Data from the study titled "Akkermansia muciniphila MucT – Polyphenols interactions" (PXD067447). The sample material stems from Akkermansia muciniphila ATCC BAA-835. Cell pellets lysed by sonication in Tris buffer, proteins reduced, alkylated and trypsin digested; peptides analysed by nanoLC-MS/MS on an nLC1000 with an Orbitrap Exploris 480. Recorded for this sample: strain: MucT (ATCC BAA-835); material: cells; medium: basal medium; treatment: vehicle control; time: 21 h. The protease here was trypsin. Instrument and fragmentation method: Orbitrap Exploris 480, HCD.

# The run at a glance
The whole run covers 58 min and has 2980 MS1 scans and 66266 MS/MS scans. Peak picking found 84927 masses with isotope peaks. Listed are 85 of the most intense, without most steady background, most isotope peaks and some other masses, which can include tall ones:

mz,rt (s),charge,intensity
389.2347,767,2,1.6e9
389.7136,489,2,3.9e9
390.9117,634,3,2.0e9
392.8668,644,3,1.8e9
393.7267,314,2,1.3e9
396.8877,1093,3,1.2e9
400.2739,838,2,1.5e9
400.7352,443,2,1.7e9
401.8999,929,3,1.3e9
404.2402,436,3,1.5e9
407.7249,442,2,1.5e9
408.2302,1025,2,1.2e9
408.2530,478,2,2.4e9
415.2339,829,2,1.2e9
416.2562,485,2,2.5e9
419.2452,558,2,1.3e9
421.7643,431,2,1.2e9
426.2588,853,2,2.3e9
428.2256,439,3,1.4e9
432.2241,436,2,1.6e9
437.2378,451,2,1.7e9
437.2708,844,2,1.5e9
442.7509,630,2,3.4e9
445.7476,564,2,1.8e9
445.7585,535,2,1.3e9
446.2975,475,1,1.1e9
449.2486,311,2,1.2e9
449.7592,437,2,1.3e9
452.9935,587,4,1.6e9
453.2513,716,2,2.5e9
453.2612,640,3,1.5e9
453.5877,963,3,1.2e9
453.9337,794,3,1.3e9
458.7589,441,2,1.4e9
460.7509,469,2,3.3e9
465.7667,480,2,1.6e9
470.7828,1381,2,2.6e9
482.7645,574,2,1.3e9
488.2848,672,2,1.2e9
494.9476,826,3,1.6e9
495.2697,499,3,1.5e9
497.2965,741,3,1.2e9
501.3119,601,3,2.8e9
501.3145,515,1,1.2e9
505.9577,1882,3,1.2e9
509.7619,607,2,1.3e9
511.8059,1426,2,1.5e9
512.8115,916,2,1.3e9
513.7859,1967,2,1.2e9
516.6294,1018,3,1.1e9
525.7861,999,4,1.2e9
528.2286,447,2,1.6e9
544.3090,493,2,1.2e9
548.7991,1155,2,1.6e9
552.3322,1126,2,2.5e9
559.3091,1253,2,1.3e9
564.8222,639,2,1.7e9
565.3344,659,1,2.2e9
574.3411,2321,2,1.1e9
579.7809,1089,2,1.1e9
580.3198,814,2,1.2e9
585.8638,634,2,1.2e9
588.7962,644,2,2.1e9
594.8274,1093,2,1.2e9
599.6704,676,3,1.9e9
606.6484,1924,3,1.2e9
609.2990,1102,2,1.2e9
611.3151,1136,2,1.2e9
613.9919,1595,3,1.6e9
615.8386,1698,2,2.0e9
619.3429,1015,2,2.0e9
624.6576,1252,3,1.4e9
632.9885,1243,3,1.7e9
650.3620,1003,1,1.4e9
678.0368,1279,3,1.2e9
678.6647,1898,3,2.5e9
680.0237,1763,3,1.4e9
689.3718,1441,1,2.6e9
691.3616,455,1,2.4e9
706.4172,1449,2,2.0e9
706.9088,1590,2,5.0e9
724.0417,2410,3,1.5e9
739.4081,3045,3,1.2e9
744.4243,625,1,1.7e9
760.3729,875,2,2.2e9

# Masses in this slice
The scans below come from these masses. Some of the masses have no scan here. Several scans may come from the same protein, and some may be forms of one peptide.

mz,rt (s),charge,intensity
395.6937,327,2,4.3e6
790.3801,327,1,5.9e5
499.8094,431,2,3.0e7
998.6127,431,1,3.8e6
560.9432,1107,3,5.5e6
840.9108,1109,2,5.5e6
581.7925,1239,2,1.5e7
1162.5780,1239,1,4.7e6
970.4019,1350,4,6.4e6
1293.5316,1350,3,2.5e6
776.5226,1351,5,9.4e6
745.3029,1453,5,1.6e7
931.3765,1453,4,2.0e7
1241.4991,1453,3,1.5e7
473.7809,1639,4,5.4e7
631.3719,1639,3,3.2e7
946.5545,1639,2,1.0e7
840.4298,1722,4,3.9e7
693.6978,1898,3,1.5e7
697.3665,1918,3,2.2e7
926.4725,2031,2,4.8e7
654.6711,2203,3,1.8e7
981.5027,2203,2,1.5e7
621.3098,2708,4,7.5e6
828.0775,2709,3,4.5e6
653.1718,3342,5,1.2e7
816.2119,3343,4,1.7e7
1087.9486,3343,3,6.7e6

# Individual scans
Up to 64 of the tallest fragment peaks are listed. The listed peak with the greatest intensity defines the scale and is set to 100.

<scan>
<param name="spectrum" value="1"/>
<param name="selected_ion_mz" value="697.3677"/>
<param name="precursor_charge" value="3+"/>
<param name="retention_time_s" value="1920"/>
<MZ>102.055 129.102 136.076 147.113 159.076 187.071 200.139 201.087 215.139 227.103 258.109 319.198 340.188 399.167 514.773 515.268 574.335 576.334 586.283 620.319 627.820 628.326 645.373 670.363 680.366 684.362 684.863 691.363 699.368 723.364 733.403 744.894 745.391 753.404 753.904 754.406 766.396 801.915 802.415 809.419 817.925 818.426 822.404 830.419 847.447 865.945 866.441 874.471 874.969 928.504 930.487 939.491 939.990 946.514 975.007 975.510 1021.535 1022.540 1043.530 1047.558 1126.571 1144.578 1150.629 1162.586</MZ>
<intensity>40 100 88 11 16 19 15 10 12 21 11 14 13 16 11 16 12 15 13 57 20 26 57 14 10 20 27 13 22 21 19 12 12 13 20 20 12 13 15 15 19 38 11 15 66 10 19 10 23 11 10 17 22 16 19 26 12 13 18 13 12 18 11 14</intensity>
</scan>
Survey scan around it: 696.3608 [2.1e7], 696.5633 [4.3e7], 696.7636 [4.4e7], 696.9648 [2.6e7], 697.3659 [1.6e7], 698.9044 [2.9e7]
Fragment ions: 102.055 immonium E, 399.167 PWD internal, 574.335 b5, 620.319 y5, 645.373 b6, 691.363 p-H2O+++, 723.364 y12++, 733.403 y6, 830.419 y7-NH3, 847.447 y7, 928.504 b8, 946.514 y8, 1043.530 b9, 1047.558 y9, 1126.571 b10-H2O, 1144.578 b10, 1162.586 y10
Putative peptide: KGQFLAPWDTVNIGEKMR (prob. 90%)

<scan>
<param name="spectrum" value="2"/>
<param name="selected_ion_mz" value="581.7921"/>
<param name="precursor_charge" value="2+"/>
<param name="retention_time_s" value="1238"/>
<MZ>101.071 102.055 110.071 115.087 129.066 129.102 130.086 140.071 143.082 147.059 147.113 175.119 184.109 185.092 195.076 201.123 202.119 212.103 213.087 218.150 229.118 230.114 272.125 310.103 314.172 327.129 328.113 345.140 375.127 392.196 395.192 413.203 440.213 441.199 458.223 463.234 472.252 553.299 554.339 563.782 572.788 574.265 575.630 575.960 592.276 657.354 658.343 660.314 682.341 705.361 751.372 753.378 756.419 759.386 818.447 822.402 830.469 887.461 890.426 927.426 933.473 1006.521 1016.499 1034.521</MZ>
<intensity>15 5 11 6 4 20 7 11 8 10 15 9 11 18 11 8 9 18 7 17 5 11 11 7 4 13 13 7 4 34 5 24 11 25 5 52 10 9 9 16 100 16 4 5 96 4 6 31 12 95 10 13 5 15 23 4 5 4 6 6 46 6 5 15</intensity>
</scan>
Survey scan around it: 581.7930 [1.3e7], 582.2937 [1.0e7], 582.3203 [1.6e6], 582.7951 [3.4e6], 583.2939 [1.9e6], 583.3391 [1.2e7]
Fragment ions: 101.071 a1, 102.055 immonium E, 129.102 y1-H2O, 130.086 y1-NH3, 147.113 y1, 201.123 y2-NH3, 202.119 a2, 212.103 b2-H2O, 213.087 b2-NH3, 218.150 y2, 229.118 DL internal, 230.114 b2, 314.172 LEA internal, 327.129 b3-H2O, 328.113 b3-NH3, 345.140 b3, 392.196 y3, 440.213 b4-H2O, 441.199 b4-NH3, 458.223 b4, 463.234 y4, 553.299 b5-H2O, 572.788 p-H2O++, 574.265 y5-H2O, 592.276 y5, 682.341 b6-H2O, 705.361 y6, 753.378 b7-H2O, 818.447 y7, 927.426 b8-H2O, 933.473 y8, 1034.521 y9
Putative peptide: QTDLLEAC[Propionamide]AK (prob. 90%)

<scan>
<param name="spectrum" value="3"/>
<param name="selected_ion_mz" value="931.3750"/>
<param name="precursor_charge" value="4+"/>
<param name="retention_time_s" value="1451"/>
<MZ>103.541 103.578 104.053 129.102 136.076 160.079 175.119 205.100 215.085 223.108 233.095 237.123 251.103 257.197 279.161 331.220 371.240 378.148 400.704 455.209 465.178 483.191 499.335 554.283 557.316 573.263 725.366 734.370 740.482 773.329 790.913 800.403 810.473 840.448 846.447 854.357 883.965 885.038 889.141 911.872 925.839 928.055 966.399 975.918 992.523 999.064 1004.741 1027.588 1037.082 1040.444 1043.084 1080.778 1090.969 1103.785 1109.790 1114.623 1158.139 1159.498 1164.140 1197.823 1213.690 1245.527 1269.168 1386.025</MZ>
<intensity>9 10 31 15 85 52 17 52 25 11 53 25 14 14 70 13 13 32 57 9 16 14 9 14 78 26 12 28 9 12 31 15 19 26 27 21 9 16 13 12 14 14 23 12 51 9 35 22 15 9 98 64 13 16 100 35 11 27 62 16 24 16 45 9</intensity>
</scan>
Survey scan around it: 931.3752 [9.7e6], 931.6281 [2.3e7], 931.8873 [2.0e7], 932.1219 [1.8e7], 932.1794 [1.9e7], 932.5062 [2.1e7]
Fragment ions: 104.053 immonium M, 136.076 immonium Y, 175.119 y1, 205.100 a2, 215.085 b2-H2O, 223.108 YS-CO internal, 233.095 b2, 251.103 YS internal, 279.161 y4++, 331.220 y2, 378.148 b3-H2O, 400.704 y7++, 465.178 b4-H2O, 483.191 b4, 557.316 y4, 573.263 y10++, 725.366 y6-H2O, 773.329 y20+++, 800.403 y7, 854.357 y15++, 885.038 y23+++, 911.872 y16++, 928.055 y24+++, 966.399 y25+++, 975.918 y17++, 1004.741 y26+++, 1040.444 y18++, 1043.084 y27+++, 1080.778 y28+++, 1090.969 y19++, 1109.790 y29+++, 1159.498 y20++, 1164.140 y30+++, 1197.823 y31+++, 1245.527 y22++
Putative peptide: MTYSLDDDEYGDHTEKDMNMADETDGADPERR (prob. 99%)

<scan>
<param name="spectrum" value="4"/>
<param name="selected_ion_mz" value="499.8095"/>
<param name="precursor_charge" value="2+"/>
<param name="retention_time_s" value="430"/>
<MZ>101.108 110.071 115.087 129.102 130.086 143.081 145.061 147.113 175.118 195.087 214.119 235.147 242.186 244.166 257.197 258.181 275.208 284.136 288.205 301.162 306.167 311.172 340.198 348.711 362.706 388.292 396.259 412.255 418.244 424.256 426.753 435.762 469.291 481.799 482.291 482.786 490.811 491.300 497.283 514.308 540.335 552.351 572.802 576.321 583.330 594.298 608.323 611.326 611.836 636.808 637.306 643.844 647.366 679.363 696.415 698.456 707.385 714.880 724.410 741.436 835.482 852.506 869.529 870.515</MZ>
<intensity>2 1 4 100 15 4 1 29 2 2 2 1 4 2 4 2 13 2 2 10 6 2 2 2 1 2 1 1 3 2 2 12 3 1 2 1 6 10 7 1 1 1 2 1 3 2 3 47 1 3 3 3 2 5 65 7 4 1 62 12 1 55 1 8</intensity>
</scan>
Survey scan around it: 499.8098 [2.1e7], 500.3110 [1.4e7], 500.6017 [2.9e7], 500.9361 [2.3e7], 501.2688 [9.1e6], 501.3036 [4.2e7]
Fragment ions: 101.108 immonium K, 129.102 y1-H2O, 130.086 y1-NH3, 145.061 b2, 147.113 y1, 214.119 VN internal, 242.186 IK internal, 257.197 y2-H2O, 258.181 y2-NH3, 275.208 y2, 284.136 b3-NH3, 301.162 b3, 306.167 b6++, 311.172 PVN internal, 362.706 b7++, 388.292 y3, 418.244 b8-NH3++, 424.256 PVNI internal, 426.753 b8++, 469.291 a5, 491.300 p-NH3++, 497.283 b5, 552.351 PVNIK internal, 583.330 a6, 594.298 b6-NH3, 611.326 b6, 696.415 a7, 698.456 y6, 707.385 b7-NH3, 724.410 b7, 835.482 b8-NH3, 852.506 b8
Putative peptide: SGRPVNIKK (prob. 99%)

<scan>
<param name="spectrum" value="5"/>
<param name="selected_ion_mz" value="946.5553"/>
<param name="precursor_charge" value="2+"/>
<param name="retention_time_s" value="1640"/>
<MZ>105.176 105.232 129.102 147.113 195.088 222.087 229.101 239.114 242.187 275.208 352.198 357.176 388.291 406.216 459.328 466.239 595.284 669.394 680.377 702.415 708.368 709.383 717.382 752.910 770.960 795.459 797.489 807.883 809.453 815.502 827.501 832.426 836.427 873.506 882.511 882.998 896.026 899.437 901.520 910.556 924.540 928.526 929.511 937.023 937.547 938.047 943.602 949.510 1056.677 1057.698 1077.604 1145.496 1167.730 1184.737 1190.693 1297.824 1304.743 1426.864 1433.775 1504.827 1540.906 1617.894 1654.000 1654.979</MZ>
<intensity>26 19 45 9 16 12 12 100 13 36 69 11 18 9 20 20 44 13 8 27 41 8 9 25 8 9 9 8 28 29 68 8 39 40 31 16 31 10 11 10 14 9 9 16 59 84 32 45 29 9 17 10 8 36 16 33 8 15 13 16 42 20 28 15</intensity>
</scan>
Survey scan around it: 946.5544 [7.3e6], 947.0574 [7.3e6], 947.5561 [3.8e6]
Fragment ions: 129.102 y1-H2O, 147.113 y1, 239.114 b2, 242.187 LK internal, 275.208 y2, 352.198 b3, 357.176 LNE internal, 388.291 y3, 459.328 y4, 466.239 b4, 595.284 b5, 680.377 a6, 702.415 y6, 708.368 b6, 752.910 b13++, 770.960 y13++, 797.489 y7-H2O, 809.453 b14++, 815.502 y7, 827.501 y14++, 836.427 b7, 873.506 b15++, 896.026 y15++, 937.547 p-H2O++, 938.047 p-NH3++, 943.602 y8, 949.510 b8, 1056.677 y9, 1077.604 b9, 1184.737 y10, 1190.693 b10, 1297.824 y11, 1304.743 b11, 1426.864 y12, 1433.775 b12, 1504.827 b13, 1540.906 y13, 1617.894 b14, 1654.000 y14
Putative peptide: THLNELQLKINEALKK (prob. 99%)

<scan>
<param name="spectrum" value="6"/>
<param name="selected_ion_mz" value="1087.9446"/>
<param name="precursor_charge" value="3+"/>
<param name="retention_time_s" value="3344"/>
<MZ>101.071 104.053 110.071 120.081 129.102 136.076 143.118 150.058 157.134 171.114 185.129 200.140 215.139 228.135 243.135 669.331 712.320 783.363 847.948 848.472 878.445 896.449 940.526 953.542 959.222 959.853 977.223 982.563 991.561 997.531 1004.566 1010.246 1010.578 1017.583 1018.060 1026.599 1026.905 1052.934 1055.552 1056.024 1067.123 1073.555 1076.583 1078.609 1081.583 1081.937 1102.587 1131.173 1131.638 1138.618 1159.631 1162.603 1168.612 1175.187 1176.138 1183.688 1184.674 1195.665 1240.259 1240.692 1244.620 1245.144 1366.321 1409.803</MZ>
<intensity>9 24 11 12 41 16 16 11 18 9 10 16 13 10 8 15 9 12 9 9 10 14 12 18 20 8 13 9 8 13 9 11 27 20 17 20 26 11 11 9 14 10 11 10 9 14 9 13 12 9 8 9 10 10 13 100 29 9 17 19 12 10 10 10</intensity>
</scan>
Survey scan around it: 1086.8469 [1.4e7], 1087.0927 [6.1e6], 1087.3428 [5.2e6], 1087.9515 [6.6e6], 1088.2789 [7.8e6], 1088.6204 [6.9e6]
Fragment ions: 101.071 immonium Q, 110.071 immonium H, 157.134 a2, 185.129 b2, 669.331 y6, 783.363 b8, 878.445 b9-H2O, 896.449 b9, 953.542 y17++, 1078.609 y19++, 1081.937 p-H2O+++, 1175.187 y21-NH3++, 1183.688 y21++, 1240.692 b23++, 1409.803 y25++
Putative peptide: ALSDGPNQIPLHLLEGVLKRLQSIHQAVQS (prob. 90%)

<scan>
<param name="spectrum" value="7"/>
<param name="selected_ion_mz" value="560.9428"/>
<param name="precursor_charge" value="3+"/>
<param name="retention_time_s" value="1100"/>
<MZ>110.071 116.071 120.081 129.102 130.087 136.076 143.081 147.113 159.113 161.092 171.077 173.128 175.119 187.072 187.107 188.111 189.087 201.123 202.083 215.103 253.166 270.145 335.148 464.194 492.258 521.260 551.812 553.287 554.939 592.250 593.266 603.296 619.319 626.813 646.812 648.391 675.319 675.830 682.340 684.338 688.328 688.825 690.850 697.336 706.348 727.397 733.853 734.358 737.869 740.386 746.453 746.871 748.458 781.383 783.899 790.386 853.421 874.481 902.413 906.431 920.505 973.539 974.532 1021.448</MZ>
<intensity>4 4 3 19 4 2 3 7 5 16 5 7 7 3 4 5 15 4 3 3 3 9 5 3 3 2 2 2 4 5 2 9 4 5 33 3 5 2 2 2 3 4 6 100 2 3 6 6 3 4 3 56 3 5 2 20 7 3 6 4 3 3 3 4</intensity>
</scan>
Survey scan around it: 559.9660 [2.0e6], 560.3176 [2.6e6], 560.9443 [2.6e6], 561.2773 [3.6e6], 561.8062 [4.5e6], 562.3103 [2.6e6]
Fragment ions: 120.081 immonium F, 159.113 SV-CO internal, 161.092 a2, 171.077 b2-H2O, 173.128 VT-CO internal, 175.119 y1, 187.072 EG internal, 187.107 SV internal, 189.087 b2, 201.123 VT internal, 270.145 b3-H2O, 335.148 y3, 464.194 y4, 492.258 TSFR internal, 554.939 p-H2O+++, 592.250 y5, 603.296 y11++, 646.812 y12++, 688.328 y13-H2O++, 688.825 y13-NH3++, 697.336 y13++, 737.869 y14-H2O++, 746.871 y14++, 781.383 y15-H2O++, 790.386 y15++, 902.413 y9
Putative peptide: TSVTSFRGPGVQEGCR (prob. 99%)

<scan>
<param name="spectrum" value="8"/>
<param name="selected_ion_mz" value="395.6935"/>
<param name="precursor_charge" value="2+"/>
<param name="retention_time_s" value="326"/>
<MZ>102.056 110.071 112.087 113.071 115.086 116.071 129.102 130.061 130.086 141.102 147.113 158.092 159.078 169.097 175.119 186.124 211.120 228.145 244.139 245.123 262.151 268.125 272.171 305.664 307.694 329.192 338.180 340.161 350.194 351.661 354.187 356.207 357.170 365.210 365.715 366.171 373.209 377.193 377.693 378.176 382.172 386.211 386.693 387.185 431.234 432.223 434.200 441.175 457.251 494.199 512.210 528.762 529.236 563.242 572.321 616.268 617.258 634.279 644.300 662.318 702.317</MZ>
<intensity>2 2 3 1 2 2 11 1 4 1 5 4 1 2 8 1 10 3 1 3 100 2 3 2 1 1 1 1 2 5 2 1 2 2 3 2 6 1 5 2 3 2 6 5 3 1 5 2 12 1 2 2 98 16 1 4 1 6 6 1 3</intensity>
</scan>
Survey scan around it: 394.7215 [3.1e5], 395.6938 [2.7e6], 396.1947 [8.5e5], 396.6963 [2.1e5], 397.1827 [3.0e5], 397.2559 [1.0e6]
Fragment ions: 102.056 immonium E, 112.087 immonium R-NH3, 158.092 y1-NH3, 175.119 y1, 211.120 b2-NH3, 228.145 b2, 244.139 y2-H2O, 245.123 y2-NH3, 262.151 y2, 329.192 a3, 340.161 b3-NH3, 351.661 y6-NH3++, 386.693 p-H2O++, 434.200 y4, 512.210 b5-NH3, 529.236 b5, 563.242 y5, 616.268 b6, 702.317 y6-NH3
Putative peptide: AREGDSR (prob. 95%)

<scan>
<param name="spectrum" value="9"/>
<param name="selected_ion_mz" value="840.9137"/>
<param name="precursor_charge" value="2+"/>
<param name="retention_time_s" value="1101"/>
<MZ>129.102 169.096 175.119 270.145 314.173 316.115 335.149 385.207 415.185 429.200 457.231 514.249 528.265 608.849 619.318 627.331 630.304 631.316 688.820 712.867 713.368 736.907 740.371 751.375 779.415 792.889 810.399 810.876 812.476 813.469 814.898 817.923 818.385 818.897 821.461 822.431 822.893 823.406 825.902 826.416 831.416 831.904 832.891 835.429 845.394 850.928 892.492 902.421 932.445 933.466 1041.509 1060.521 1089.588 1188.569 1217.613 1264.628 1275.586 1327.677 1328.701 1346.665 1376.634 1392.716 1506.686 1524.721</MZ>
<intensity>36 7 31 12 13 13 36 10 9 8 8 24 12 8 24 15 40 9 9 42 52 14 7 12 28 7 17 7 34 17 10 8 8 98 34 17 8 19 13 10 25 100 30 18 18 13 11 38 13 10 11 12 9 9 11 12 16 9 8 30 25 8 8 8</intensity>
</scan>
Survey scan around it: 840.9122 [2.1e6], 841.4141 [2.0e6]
Same neutral mass as scan 7, in a different charge state and at about the same time. Recurring here: that scan's y1, y3 and y9.
Fragment ions: 175.119 y1, 270.145 b3-H2O, 335.149 y3, 688.820 y13-NH3++, 779.415 b7, 831.904 p-H2O++, 845.394 y8, 902.421 y9, 933.466 b9, 1041.509 y10-NH3, 1089.588 b11, 1188.569 y11-NH3, 1217.613 b12, 1275.586 y12-NH3, 1346.665 b13, 1376.634 y13-NH3, 1506.686 b15
Putative peptide: TSVTSFRGPGVQEGCR (prob. 90%)

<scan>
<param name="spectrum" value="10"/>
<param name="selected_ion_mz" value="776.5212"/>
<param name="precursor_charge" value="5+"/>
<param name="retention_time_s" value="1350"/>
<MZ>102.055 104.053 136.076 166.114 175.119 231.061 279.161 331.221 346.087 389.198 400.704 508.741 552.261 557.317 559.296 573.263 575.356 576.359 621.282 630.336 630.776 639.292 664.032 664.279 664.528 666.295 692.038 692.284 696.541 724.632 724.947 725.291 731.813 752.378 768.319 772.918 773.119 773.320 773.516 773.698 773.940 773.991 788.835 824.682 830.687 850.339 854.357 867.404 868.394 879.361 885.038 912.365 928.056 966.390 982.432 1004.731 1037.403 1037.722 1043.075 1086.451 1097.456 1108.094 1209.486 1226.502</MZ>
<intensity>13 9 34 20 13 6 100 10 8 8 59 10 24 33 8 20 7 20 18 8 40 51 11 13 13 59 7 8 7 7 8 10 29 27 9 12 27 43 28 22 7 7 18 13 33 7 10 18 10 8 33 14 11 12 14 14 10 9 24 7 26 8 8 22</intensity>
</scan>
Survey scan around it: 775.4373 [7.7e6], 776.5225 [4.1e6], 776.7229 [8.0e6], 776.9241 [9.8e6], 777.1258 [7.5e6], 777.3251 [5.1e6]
Against scan 3, the neutral mass is about 156.10 Da heavier. Shared peaks include scan 3's y7++, y10++, y15++, y23+++, y24+++, y25+++, y26+++ and y27+++. Moved by the same mass: that scan's b2 to 389.198 (b3 here), b4 to 639.292 (b5 here).
Fragment ions: 102.055 immonium E, 104.053 immonium M, 136.076 immonium Y, 166.114 y2++, 175.119 y1, 231.061 DD internal, 279.161 y4++, 331.221 y2, 346.087 DDD internal, 389.198 b3, 400.704 y7++, 508.741 y9++, 552.261 b4, 557.317 y4, 573.263 y10++, 621.282 b5-H2O, 630.776 y11++, 639.292 b5, 666.295 y12++, 724.632 b18+++, 731.813 y13++, 752.378 b6, 768.319 b19+++, 772.918 p-H2O^5, 773.119 p-NH3^5, 773.320 p-NH3^5 M+1, 773.516 p-NH3^5 M+2, 788.835 y14++, 830.687 y22+++, 854.357 y15++, 867.404 b7, 885.038 y23+++, 928.056 y24+++, 966.390 y25+++, 982.432 b8, 1004.731 y26+++, 1043.075 y27+++, 1086.451 b18++, 1097.456 b9, 1108.094 b29+++, 1226.502 b10
Putative peptide: RMTYSLDDDEYGDHTEKDMNMADETDGADPERR (prob. 99%)

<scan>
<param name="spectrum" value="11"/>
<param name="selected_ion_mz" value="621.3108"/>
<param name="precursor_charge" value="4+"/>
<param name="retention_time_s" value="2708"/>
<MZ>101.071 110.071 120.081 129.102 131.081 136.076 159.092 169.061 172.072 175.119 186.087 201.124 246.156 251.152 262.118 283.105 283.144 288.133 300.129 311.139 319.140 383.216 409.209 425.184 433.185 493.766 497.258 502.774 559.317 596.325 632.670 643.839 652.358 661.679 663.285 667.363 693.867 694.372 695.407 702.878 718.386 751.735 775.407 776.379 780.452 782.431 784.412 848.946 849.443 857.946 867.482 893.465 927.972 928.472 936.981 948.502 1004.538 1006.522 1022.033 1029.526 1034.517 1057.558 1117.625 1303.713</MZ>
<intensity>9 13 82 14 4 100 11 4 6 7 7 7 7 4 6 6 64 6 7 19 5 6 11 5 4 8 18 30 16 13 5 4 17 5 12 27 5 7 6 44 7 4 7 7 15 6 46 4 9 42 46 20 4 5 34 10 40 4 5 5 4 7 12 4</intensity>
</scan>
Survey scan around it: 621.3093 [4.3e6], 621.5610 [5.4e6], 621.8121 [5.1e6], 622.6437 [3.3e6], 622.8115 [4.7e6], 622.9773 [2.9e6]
Fragment ions: 101.071 immonium Q, 110.071 immonium H, 120.081 immonium F, 136.076 immonium Y, 159.092 immonium W, 172.072 NG internal, 175.119 y1, 186.087 GQ internal, 201.124 SI internal, 246.156 y2, 251.152 LH internal, 262.118 FN internal, 283.144 a2, 288.133 TW internal, 300.129 NGQ internal, 311.139 b2, 319.140 FNG internal, 383.216 y3, 425.184 b3, 493.766 y9-H2O++, 497.258 y4, 502.774 y9++, 559.317 y10++, 596.325 y5, 643.839 y11-NH3++, 652.358 y11++, 667.363 y6, 693.867 y12-H2O++, 694.372 y12-NH3++, 702.878 y12++, 775.407 y13-H2O++, 780.452 y7, 784.412 y13++, 848.946 y14-H2O++, 857.946 y14++, 867.482 y8, 893.465 y15++, 927.972 y16-H2O++, 928.472 y16-NH3++, 936.981 y16++, 1004.538 y9, 1029.526 y18++, 1117.625 y10, 1303.713 y11
Putative peptide: YFNGQSAFYTWLHSIAVNHAR (prob. 99%)

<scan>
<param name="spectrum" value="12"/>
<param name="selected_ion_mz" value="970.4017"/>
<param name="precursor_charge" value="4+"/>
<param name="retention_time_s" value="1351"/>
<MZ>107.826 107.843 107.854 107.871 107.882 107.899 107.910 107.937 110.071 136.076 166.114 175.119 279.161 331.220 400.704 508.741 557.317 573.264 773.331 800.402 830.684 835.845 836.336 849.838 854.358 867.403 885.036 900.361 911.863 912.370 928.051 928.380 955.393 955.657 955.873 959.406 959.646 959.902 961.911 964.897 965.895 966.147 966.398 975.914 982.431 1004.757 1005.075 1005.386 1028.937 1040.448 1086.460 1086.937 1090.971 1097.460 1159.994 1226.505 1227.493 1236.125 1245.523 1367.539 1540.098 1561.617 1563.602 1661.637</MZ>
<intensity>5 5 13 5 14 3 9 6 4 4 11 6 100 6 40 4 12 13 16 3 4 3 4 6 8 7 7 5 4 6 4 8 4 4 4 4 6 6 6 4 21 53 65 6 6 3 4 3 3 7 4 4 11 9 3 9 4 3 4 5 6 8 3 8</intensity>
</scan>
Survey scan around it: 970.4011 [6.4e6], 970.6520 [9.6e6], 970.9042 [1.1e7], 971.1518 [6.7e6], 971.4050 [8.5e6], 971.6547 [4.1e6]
The same neutral mass as scan 10, at another charge and at about the same time. Recurring here: scan 10's y7++, y9++, y10++, y15++, y22+++, y23+++, y24+++ and y25+++.
Fragment ions: 110.071 immonium H, 136.076 immonium Y, 166.114 y2++, 175.119 y1, 279.161 y4++, 331.220 y2, 400.704 y7++, 508.741 y9++, 557.317 y4, 573.264 y10++, 773.331 y20+++, 800.402 y7, 830.684 y22+++, 849.838 b14++, 854.358 y15++, 867.403 b7, 885.036 y23+++, 900.361 b15++, 911.863 y16++, 912.370 y16++ M+1, 928.051 y24+++, 928.380 y24+++ M+1, 955.873 b16-H2O++, 965.895 p-H2O++++, 966.147 p-NH3++++, 966.398 y25+++, 975.914 y17++, 982.431 b8, 1028.937 b17++, 1040.448 y18++, 1090.971 y19++, 1097.460 b9, 1226.505 b10, 1245.523 y22++, 1367.539 b23++, 1540.098 b26++, 1561.617 b13, 1661.637 b29++
Putative peptide: RMTYSLDDDEYGDHTEKDMNMADETDGADPERR (prob. 99%)

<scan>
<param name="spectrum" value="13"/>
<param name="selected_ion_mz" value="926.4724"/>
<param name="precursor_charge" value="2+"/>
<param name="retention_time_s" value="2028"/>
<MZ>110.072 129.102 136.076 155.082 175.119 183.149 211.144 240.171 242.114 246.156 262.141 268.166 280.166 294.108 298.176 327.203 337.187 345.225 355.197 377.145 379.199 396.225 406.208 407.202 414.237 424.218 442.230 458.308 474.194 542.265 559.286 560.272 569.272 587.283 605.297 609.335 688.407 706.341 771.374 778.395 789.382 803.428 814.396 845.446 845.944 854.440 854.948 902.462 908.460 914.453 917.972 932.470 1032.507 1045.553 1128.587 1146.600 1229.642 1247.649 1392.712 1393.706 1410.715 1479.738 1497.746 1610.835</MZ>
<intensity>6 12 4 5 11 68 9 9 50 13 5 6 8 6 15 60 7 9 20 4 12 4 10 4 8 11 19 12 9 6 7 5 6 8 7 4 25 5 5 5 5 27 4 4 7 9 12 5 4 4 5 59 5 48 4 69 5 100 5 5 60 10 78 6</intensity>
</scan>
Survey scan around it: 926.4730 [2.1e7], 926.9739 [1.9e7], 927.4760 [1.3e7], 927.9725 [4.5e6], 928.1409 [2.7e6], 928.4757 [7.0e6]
Fragment ions: 136.076 immonium Y, 155.082 GP internal, 175.119 y1, 183.149 PI-CO internal, 211.144 PI internal, 242.114 b3, 246.156 y2, 268.166 GPI internal, 280.166 PIS-H2O internal, 298.176 PIS internal, 327.203 a4, 337.187 b4-H2O, 345.225 y3, 355.197 b4, 414.237 a5, 424.218 b5-H2O, 442.230 b5, 458.308 y4, 587.283 b6-H2O, 605.297 b6, 706.341 b7, 789.382 b8-H2O, 803.428 y7, 845.446 y15-H2O++, 845.944 y15-H2O++ M+1, 854.440 y15++, 854.948 y15++ M+1, 902.462 b9-H2O, 914.453 y8-H2O, 932.470 y8, 1045.553 y9, 1128.587 y10-H2O, 1146.600 y10, 1229.642 y11-H2O, 1247.649 y11, 1392.712 y12-H2O, 1393.706 y12-H2O M+1, 1410.715 y12, 1479.738 y13-H2O, 1497.746 y13, 1610.835 y14
Putative peptide: SGPISYTTLEDTELVAR (prob. 99%)

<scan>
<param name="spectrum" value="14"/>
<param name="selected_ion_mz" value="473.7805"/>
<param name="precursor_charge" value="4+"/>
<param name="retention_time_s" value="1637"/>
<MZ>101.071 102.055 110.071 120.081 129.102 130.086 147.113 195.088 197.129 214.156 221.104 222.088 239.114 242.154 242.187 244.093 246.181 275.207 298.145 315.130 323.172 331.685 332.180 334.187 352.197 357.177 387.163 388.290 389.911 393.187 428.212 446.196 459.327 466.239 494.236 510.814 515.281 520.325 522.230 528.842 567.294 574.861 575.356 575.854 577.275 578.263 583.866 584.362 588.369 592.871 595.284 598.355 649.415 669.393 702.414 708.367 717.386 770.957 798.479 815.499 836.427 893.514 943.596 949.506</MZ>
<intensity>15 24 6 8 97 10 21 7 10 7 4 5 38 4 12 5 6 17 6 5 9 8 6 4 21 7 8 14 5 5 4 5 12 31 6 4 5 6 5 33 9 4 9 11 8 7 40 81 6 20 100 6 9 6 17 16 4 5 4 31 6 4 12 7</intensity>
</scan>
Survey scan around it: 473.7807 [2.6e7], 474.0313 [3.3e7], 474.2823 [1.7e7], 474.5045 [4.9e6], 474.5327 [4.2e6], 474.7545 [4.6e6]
The same neutral mass as scan 5, in a different charge state and at about the same time. Recurring here: scan 5's y1, y2, y3, y4, y6, y7, y8 and y13++.
Fragment ions: 101.071 immonium Q, 102.055 immonium E, 110.071 immonium H, 129.102 y1-H2O, 130.086 y1-NH3, 147.113 y1, 221.104 b2-H2O, 239.114 b2, 242.187 LK internal, 244.093 NE internal, 275.207 y2, 298.145 b5++, 315.130 NEA internal, 334.187 b3-H2O, 352.197 b3, 357.177 LNE internal, 388.290 y3, 428.212 INEA internal, 459.327 y4, 466.239 b4, 494.236 HLNE internal, 520.325 y9-NH3++, 528.842 y9++, 577.275 b5-H2O, 583.866 y10-H2O++, 584.362 y10-NH3++, 588.369 y5, 592.871 y10++, 595.284 b5, 649.415 y11++, 702.414 y6, 708.367 b6, 717.386 b12++, 770.957 y13++, 798.479 y7-NH3, 815.499 y7, 836.427 b7, 943.596 y8, 949.506 b8
Putative peptide: THLNELQLKINEALKK (prob. 99%)

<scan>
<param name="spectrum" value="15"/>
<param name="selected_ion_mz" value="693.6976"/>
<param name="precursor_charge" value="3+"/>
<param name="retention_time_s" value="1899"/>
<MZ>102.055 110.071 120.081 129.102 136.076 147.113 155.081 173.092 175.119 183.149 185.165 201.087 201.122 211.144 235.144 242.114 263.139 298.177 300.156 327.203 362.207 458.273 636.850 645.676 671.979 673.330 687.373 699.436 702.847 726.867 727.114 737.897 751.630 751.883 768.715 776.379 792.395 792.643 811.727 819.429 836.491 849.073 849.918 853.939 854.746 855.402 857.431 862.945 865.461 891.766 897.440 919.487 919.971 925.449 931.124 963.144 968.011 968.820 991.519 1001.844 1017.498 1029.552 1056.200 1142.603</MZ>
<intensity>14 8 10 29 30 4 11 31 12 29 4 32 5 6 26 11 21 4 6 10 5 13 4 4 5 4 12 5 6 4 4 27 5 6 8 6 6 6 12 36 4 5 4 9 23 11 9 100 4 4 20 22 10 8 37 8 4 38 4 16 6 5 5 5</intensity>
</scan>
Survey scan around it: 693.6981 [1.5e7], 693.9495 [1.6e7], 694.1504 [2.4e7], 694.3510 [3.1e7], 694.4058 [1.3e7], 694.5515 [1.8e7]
Against scan 13, this peptide measures about 227.14 Da heavier. Shared peaks include that scan's b3 and y1. Shifted by that mass, divided by the ion's charge: scan 13's y15++ to 968.011 (y17++ here).
Fragment ions: 102.055 immonium E, 136.076 immonium Y, 175.119 y1, 242.114 b3, 298.177 PIS internal, 458.273 y8++, 636.850 y11++, 645.676 y17+++, 687.373 y12++, 737.897 y13++, 819.429 y14++, 853.939 y15-H2O++, 862.945 y15++, 919.487 y16++, 968.011 y17++
Putative peptide: SGPISYTTLEDTELVARAR (prob. 99%)

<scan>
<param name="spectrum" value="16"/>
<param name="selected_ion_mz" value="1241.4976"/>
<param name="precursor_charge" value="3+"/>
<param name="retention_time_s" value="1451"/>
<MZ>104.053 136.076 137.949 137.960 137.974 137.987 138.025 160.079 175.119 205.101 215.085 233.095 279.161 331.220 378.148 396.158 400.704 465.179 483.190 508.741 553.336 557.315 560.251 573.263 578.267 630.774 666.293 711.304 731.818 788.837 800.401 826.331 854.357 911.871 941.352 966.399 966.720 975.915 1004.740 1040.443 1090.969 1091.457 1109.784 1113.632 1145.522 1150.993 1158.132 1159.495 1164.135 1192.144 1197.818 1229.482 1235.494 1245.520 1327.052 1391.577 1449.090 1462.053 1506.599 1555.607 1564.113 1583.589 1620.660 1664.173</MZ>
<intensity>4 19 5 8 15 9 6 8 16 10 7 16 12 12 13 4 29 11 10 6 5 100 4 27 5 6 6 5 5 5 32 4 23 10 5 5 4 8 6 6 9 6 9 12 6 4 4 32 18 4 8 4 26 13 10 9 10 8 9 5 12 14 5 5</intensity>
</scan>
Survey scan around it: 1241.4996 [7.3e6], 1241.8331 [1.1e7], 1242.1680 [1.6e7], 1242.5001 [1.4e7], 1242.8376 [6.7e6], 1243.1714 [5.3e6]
Same neutral mass as scan 3, at another charge and at about the same time. Recurring here: scan 3's y17++, y18++, y19++, y20++, y22++, y29+++, y30+++ and y31+++.
Fragment ions: 104.053 immonium M, 136.076 immonium Y, 175.119 y1, 205.101 a2, 215.085 b2-H2O, 233.095 b2, 279.161 y4++, 331.220 y2, 378.148 b3-H2O, 396.158 b3, 400.704 y7++, 465.179 b4-H2O, 483.190 b4, 508.741 y9++, 557.315 y4, 573.263 y10++, 578.267 b5-H2O, 630.774 y11++, 666.293 y12++, 711.304 b6, 731.818 y13++, 788.837 y14++, 800.401 y7, 826.331 b7, 854.357 y15++, 911.871 y16++, 941.352 b8, 975.915 y17++, 1040.443 y18++, 1090.969 y19++, 1109.784 y29+++, 1145.522 y10, 1150.993 y20-NH3++, 1159.495 y20++, 1164.135 y30+++, 1197.818 y31+++, 1235.494 p-H2O+++, 1245.520 y22++, 1327.052 y23++, 1391.577 y24++, 1449.090 y25++, 1462.053 b25++, 1506.599 y26++, 1555.607 y27-NH3++, 1564.113 y27++, 1583.589 b28++, 1620.660 y28++, 1664.173 y29++
Putative peptide: MTYSLDDDEYGDHTEKDMNMADETDGADPERR (prob. 99%)

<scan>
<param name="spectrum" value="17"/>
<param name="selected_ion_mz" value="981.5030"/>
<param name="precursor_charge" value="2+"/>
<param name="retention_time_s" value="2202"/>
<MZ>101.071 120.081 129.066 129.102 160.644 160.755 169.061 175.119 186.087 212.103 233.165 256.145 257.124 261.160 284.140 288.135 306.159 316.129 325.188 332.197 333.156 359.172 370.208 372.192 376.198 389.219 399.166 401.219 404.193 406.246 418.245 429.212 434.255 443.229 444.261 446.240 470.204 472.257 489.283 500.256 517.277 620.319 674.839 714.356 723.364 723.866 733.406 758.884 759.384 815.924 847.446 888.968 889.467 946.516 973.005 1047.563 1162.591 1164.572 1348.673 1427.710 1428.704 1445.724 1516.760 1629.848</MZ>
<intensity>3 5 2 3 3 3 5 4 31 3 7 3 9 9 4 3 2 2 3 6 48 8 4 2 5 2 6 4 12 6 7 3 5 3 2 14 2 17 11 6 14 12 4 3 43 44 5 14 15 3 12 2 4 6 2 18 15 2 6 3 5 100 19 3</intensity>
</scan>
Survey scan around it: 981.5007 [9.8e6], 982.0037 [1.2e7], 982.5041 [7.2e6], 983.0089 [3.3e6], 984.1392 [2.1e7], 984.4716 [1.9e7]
Compared with scan 1, this peptide measures about 128.09 Da lighter. The peaks in common include that scan's y5, y6, y7, y8, y9, y10 and y12++. Shifted by that mass: scan 1's b5 to 446.240 (b4 here), b6 to 517.277 (b5 here).
Fragment ions: 101.071 immonium Q, 120.081 immonium F, 169.061 b2-NH3, 175.119 y1, 186.087 b2, 233.165 FL-CO internal, 256.145 PW-CO internal, 261.160 FL internal, 284.140 PW internal, 306.159 y2, 316.129 b3-NH3, 332.197 FLA internal, 333.156 b3, 389.219 QFL internal, 399.166 PWD internal, 418.245 a4, 429.212 b4-NH3, 434.255 y3, 446.240 b4, 470.204 APWD internal, 489.283 a5, 500.256 b5-NH3, 517.277 b5, 620.319 y5, 674.839 y11++, 714.356 y12-H2O++, 723.364 y12++, 723.866 y12++ M+1, 733.406 y6, 758.884 y13++, 759.384 y13++ M+1, 847.446 y7, 888.968 y15++, 889.467 y15++ M+1, 946.516 y8, 1047.563 y9, 1162.591 y10, 1348.673 y11, 1427.710 y12-H2O, 1428.704 y12-NH3, 1445.724 y12, 1516.760 y13, 1629.848 y14
Putative peptide: GQFLAPWDTVNIGEKMR (prob. 99%)

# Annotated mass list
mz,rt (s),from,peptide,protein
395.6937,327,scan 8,AREGDSR,"RNA polymerase, sigma-24 subunit, ECF subfamily (B2UNI5)"
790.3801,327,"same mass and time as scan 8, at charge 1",AREGDSR,"RNA polymerase, sigma-24 subunit, ECF subfamily (B2UNI5)"
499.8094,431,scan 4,SGRPVNIKK,3-deoxy-8-phosphooctulonate synthase (B2UPX8)
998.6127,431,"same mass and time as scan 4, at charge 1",SGRPVNIKK,3-deoxy-8-phosphooctulonate synthase (B2UPX8)
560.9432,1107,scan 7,TSVTSFRGPGVQEGCR,3-deoxy-8-phosphooctulonate synthase (B2UPX8)
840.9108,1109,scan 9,TSVTSFRGPGVQEGCR,3-deoxy-8-phosphooctulonate synthase (B2UPX8)
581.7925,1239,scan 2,QTDLLEAC[Propionamide]AK,3-deoxy-8-phosphooctulonate synthase (B2UPX8)
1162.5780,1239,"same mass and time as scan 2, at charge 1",QTDLLEAC[Propionamide]AK,3-deoxy-8-phosphooctulonate synthase (B2UPX8)
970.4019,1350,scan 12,RMTYSLDDDEYGDHTEKDMNMADETDGADPERR,"RNA polymerase, sigma-24 subunit, ECF subfamily (B2UNI5)"
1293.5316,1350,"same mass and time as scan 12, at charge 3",RMTYSLDDDEYGDHTEKDMNMADETDGADPERR,"RNA polymerase, sigma-24 subunit, ECF subfamily (B2UNI5)"
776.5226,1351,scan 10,RMTYSLDDDEYGDHTEKDMNMADETDGADPERR,"RNA polymerase, sigma-24 subunit, ECF subfamily (B2UNI5)"
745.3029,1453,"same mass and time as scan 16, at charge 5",MTYSLDDDEYGDHTEKDMNMADETDGADPERR,"RNA polymerase, sigma-24 subunit, ECF subfamily (B2UNI5)"
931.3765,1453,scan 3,MTYSLDDDEYGDHTEKDMNMADETDGADPERR,"RNA polymerase, sigma-24 subunit, ECF subfamily (B2UNI5)"
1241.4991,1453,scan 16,MTYSLDDDEYGDHTEKDMNMADETDGADPERR,"RNA polymerase, sigma-24 subunit, ECF subfamily (B2UNI5)"
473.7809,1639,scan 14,THLNELQLKINEALKK,"RNA polymerase, sigma-24 subunit, ECF subfamily (B2UNI5)"
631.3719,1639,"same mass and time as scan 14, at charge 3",THLNELQLKINEALKK,"RNA polymerase, sigma-24 subunit, ECF subfamily (B2UNI5)"
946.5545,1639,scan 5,THLNELQLKINEALKK,"RNA polymerase, sigma-24 subunit, ECF subfamily (B2UNI5)"
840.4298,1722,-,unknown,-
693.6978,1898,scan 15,SGPISYTTLEDTELVARAR,"RNA polymerase, sigma-24 subunit, ECF subfamily (B2UNI5)"
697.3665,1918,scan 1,KGQFLAPWDTVNIGEKMR,3-deoxy-8-phosphooctulonate synthase (B2UPX8)
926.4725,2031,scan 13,SGPISYTTLEDTELVAR,"RNA polymerase, sigma-24 subunit, ECF subfamily (B2UNI5)"
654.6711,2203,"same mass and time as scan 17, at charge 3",GQFLAPWDTVNIGEKMR,3-deoxy-8-phosphooctulonate synthase (B2UPX8)
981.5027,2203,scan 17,GQFLAPWDTVNIGEKMR,3-deoxy-8-phosphooctulonate synthase (B2UPX8)
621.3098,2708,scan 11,YFNGQSAFYTWLHSIAVNHAR,"RNA polymerase, sigma-24 subunit, ECF subfamily (B2UNI5)"
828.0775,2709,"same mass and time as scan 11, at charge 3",YFNGQSAFYTWLHSIAVNHAR,"RNA polymerase, sigma-24 subunit, ECF subfamily (B2UNI5)"
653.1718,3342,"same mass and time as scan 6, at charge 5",ALSDGPNQIPLHLLEGVLKRLQSIHQAVQS,3-deoxy-8-phosphooctulonate synthase (B2UPX8)
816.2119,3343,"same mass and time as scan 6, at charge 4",ALSDGPNQIPLHLLEGVLKRLQSIHQAVQS,3-deoxy-8-phosphooctulonate synthase (B2UPX8)
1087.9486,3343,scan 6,ALSDGPNQIPLHLLEGVLKRLQSIHQAVQS,3-deoxy-8-phosphooctulonate synthase (B2UPX8)

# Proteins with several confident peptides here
- Scans 1, 2, 4, 6, 7, 9 and 17: 6 peptides of 3-deoxy-8-phosphooctulonate synthase (Amuc_0676, B2UPX8). These scans cover residues 60-75, 117-152 and 242-271 of its 271 residues.
- Scans 3, 5, 8, 10, 11, 12, 13, 14, 15 and 16: 7 peptides of RNA polymerase, sigma-24 subunit, ECF subfamily (Amuc_0459, B2UNI5). These scans cover residues 2-25, 69-89 and 98-146 of its 199 residues.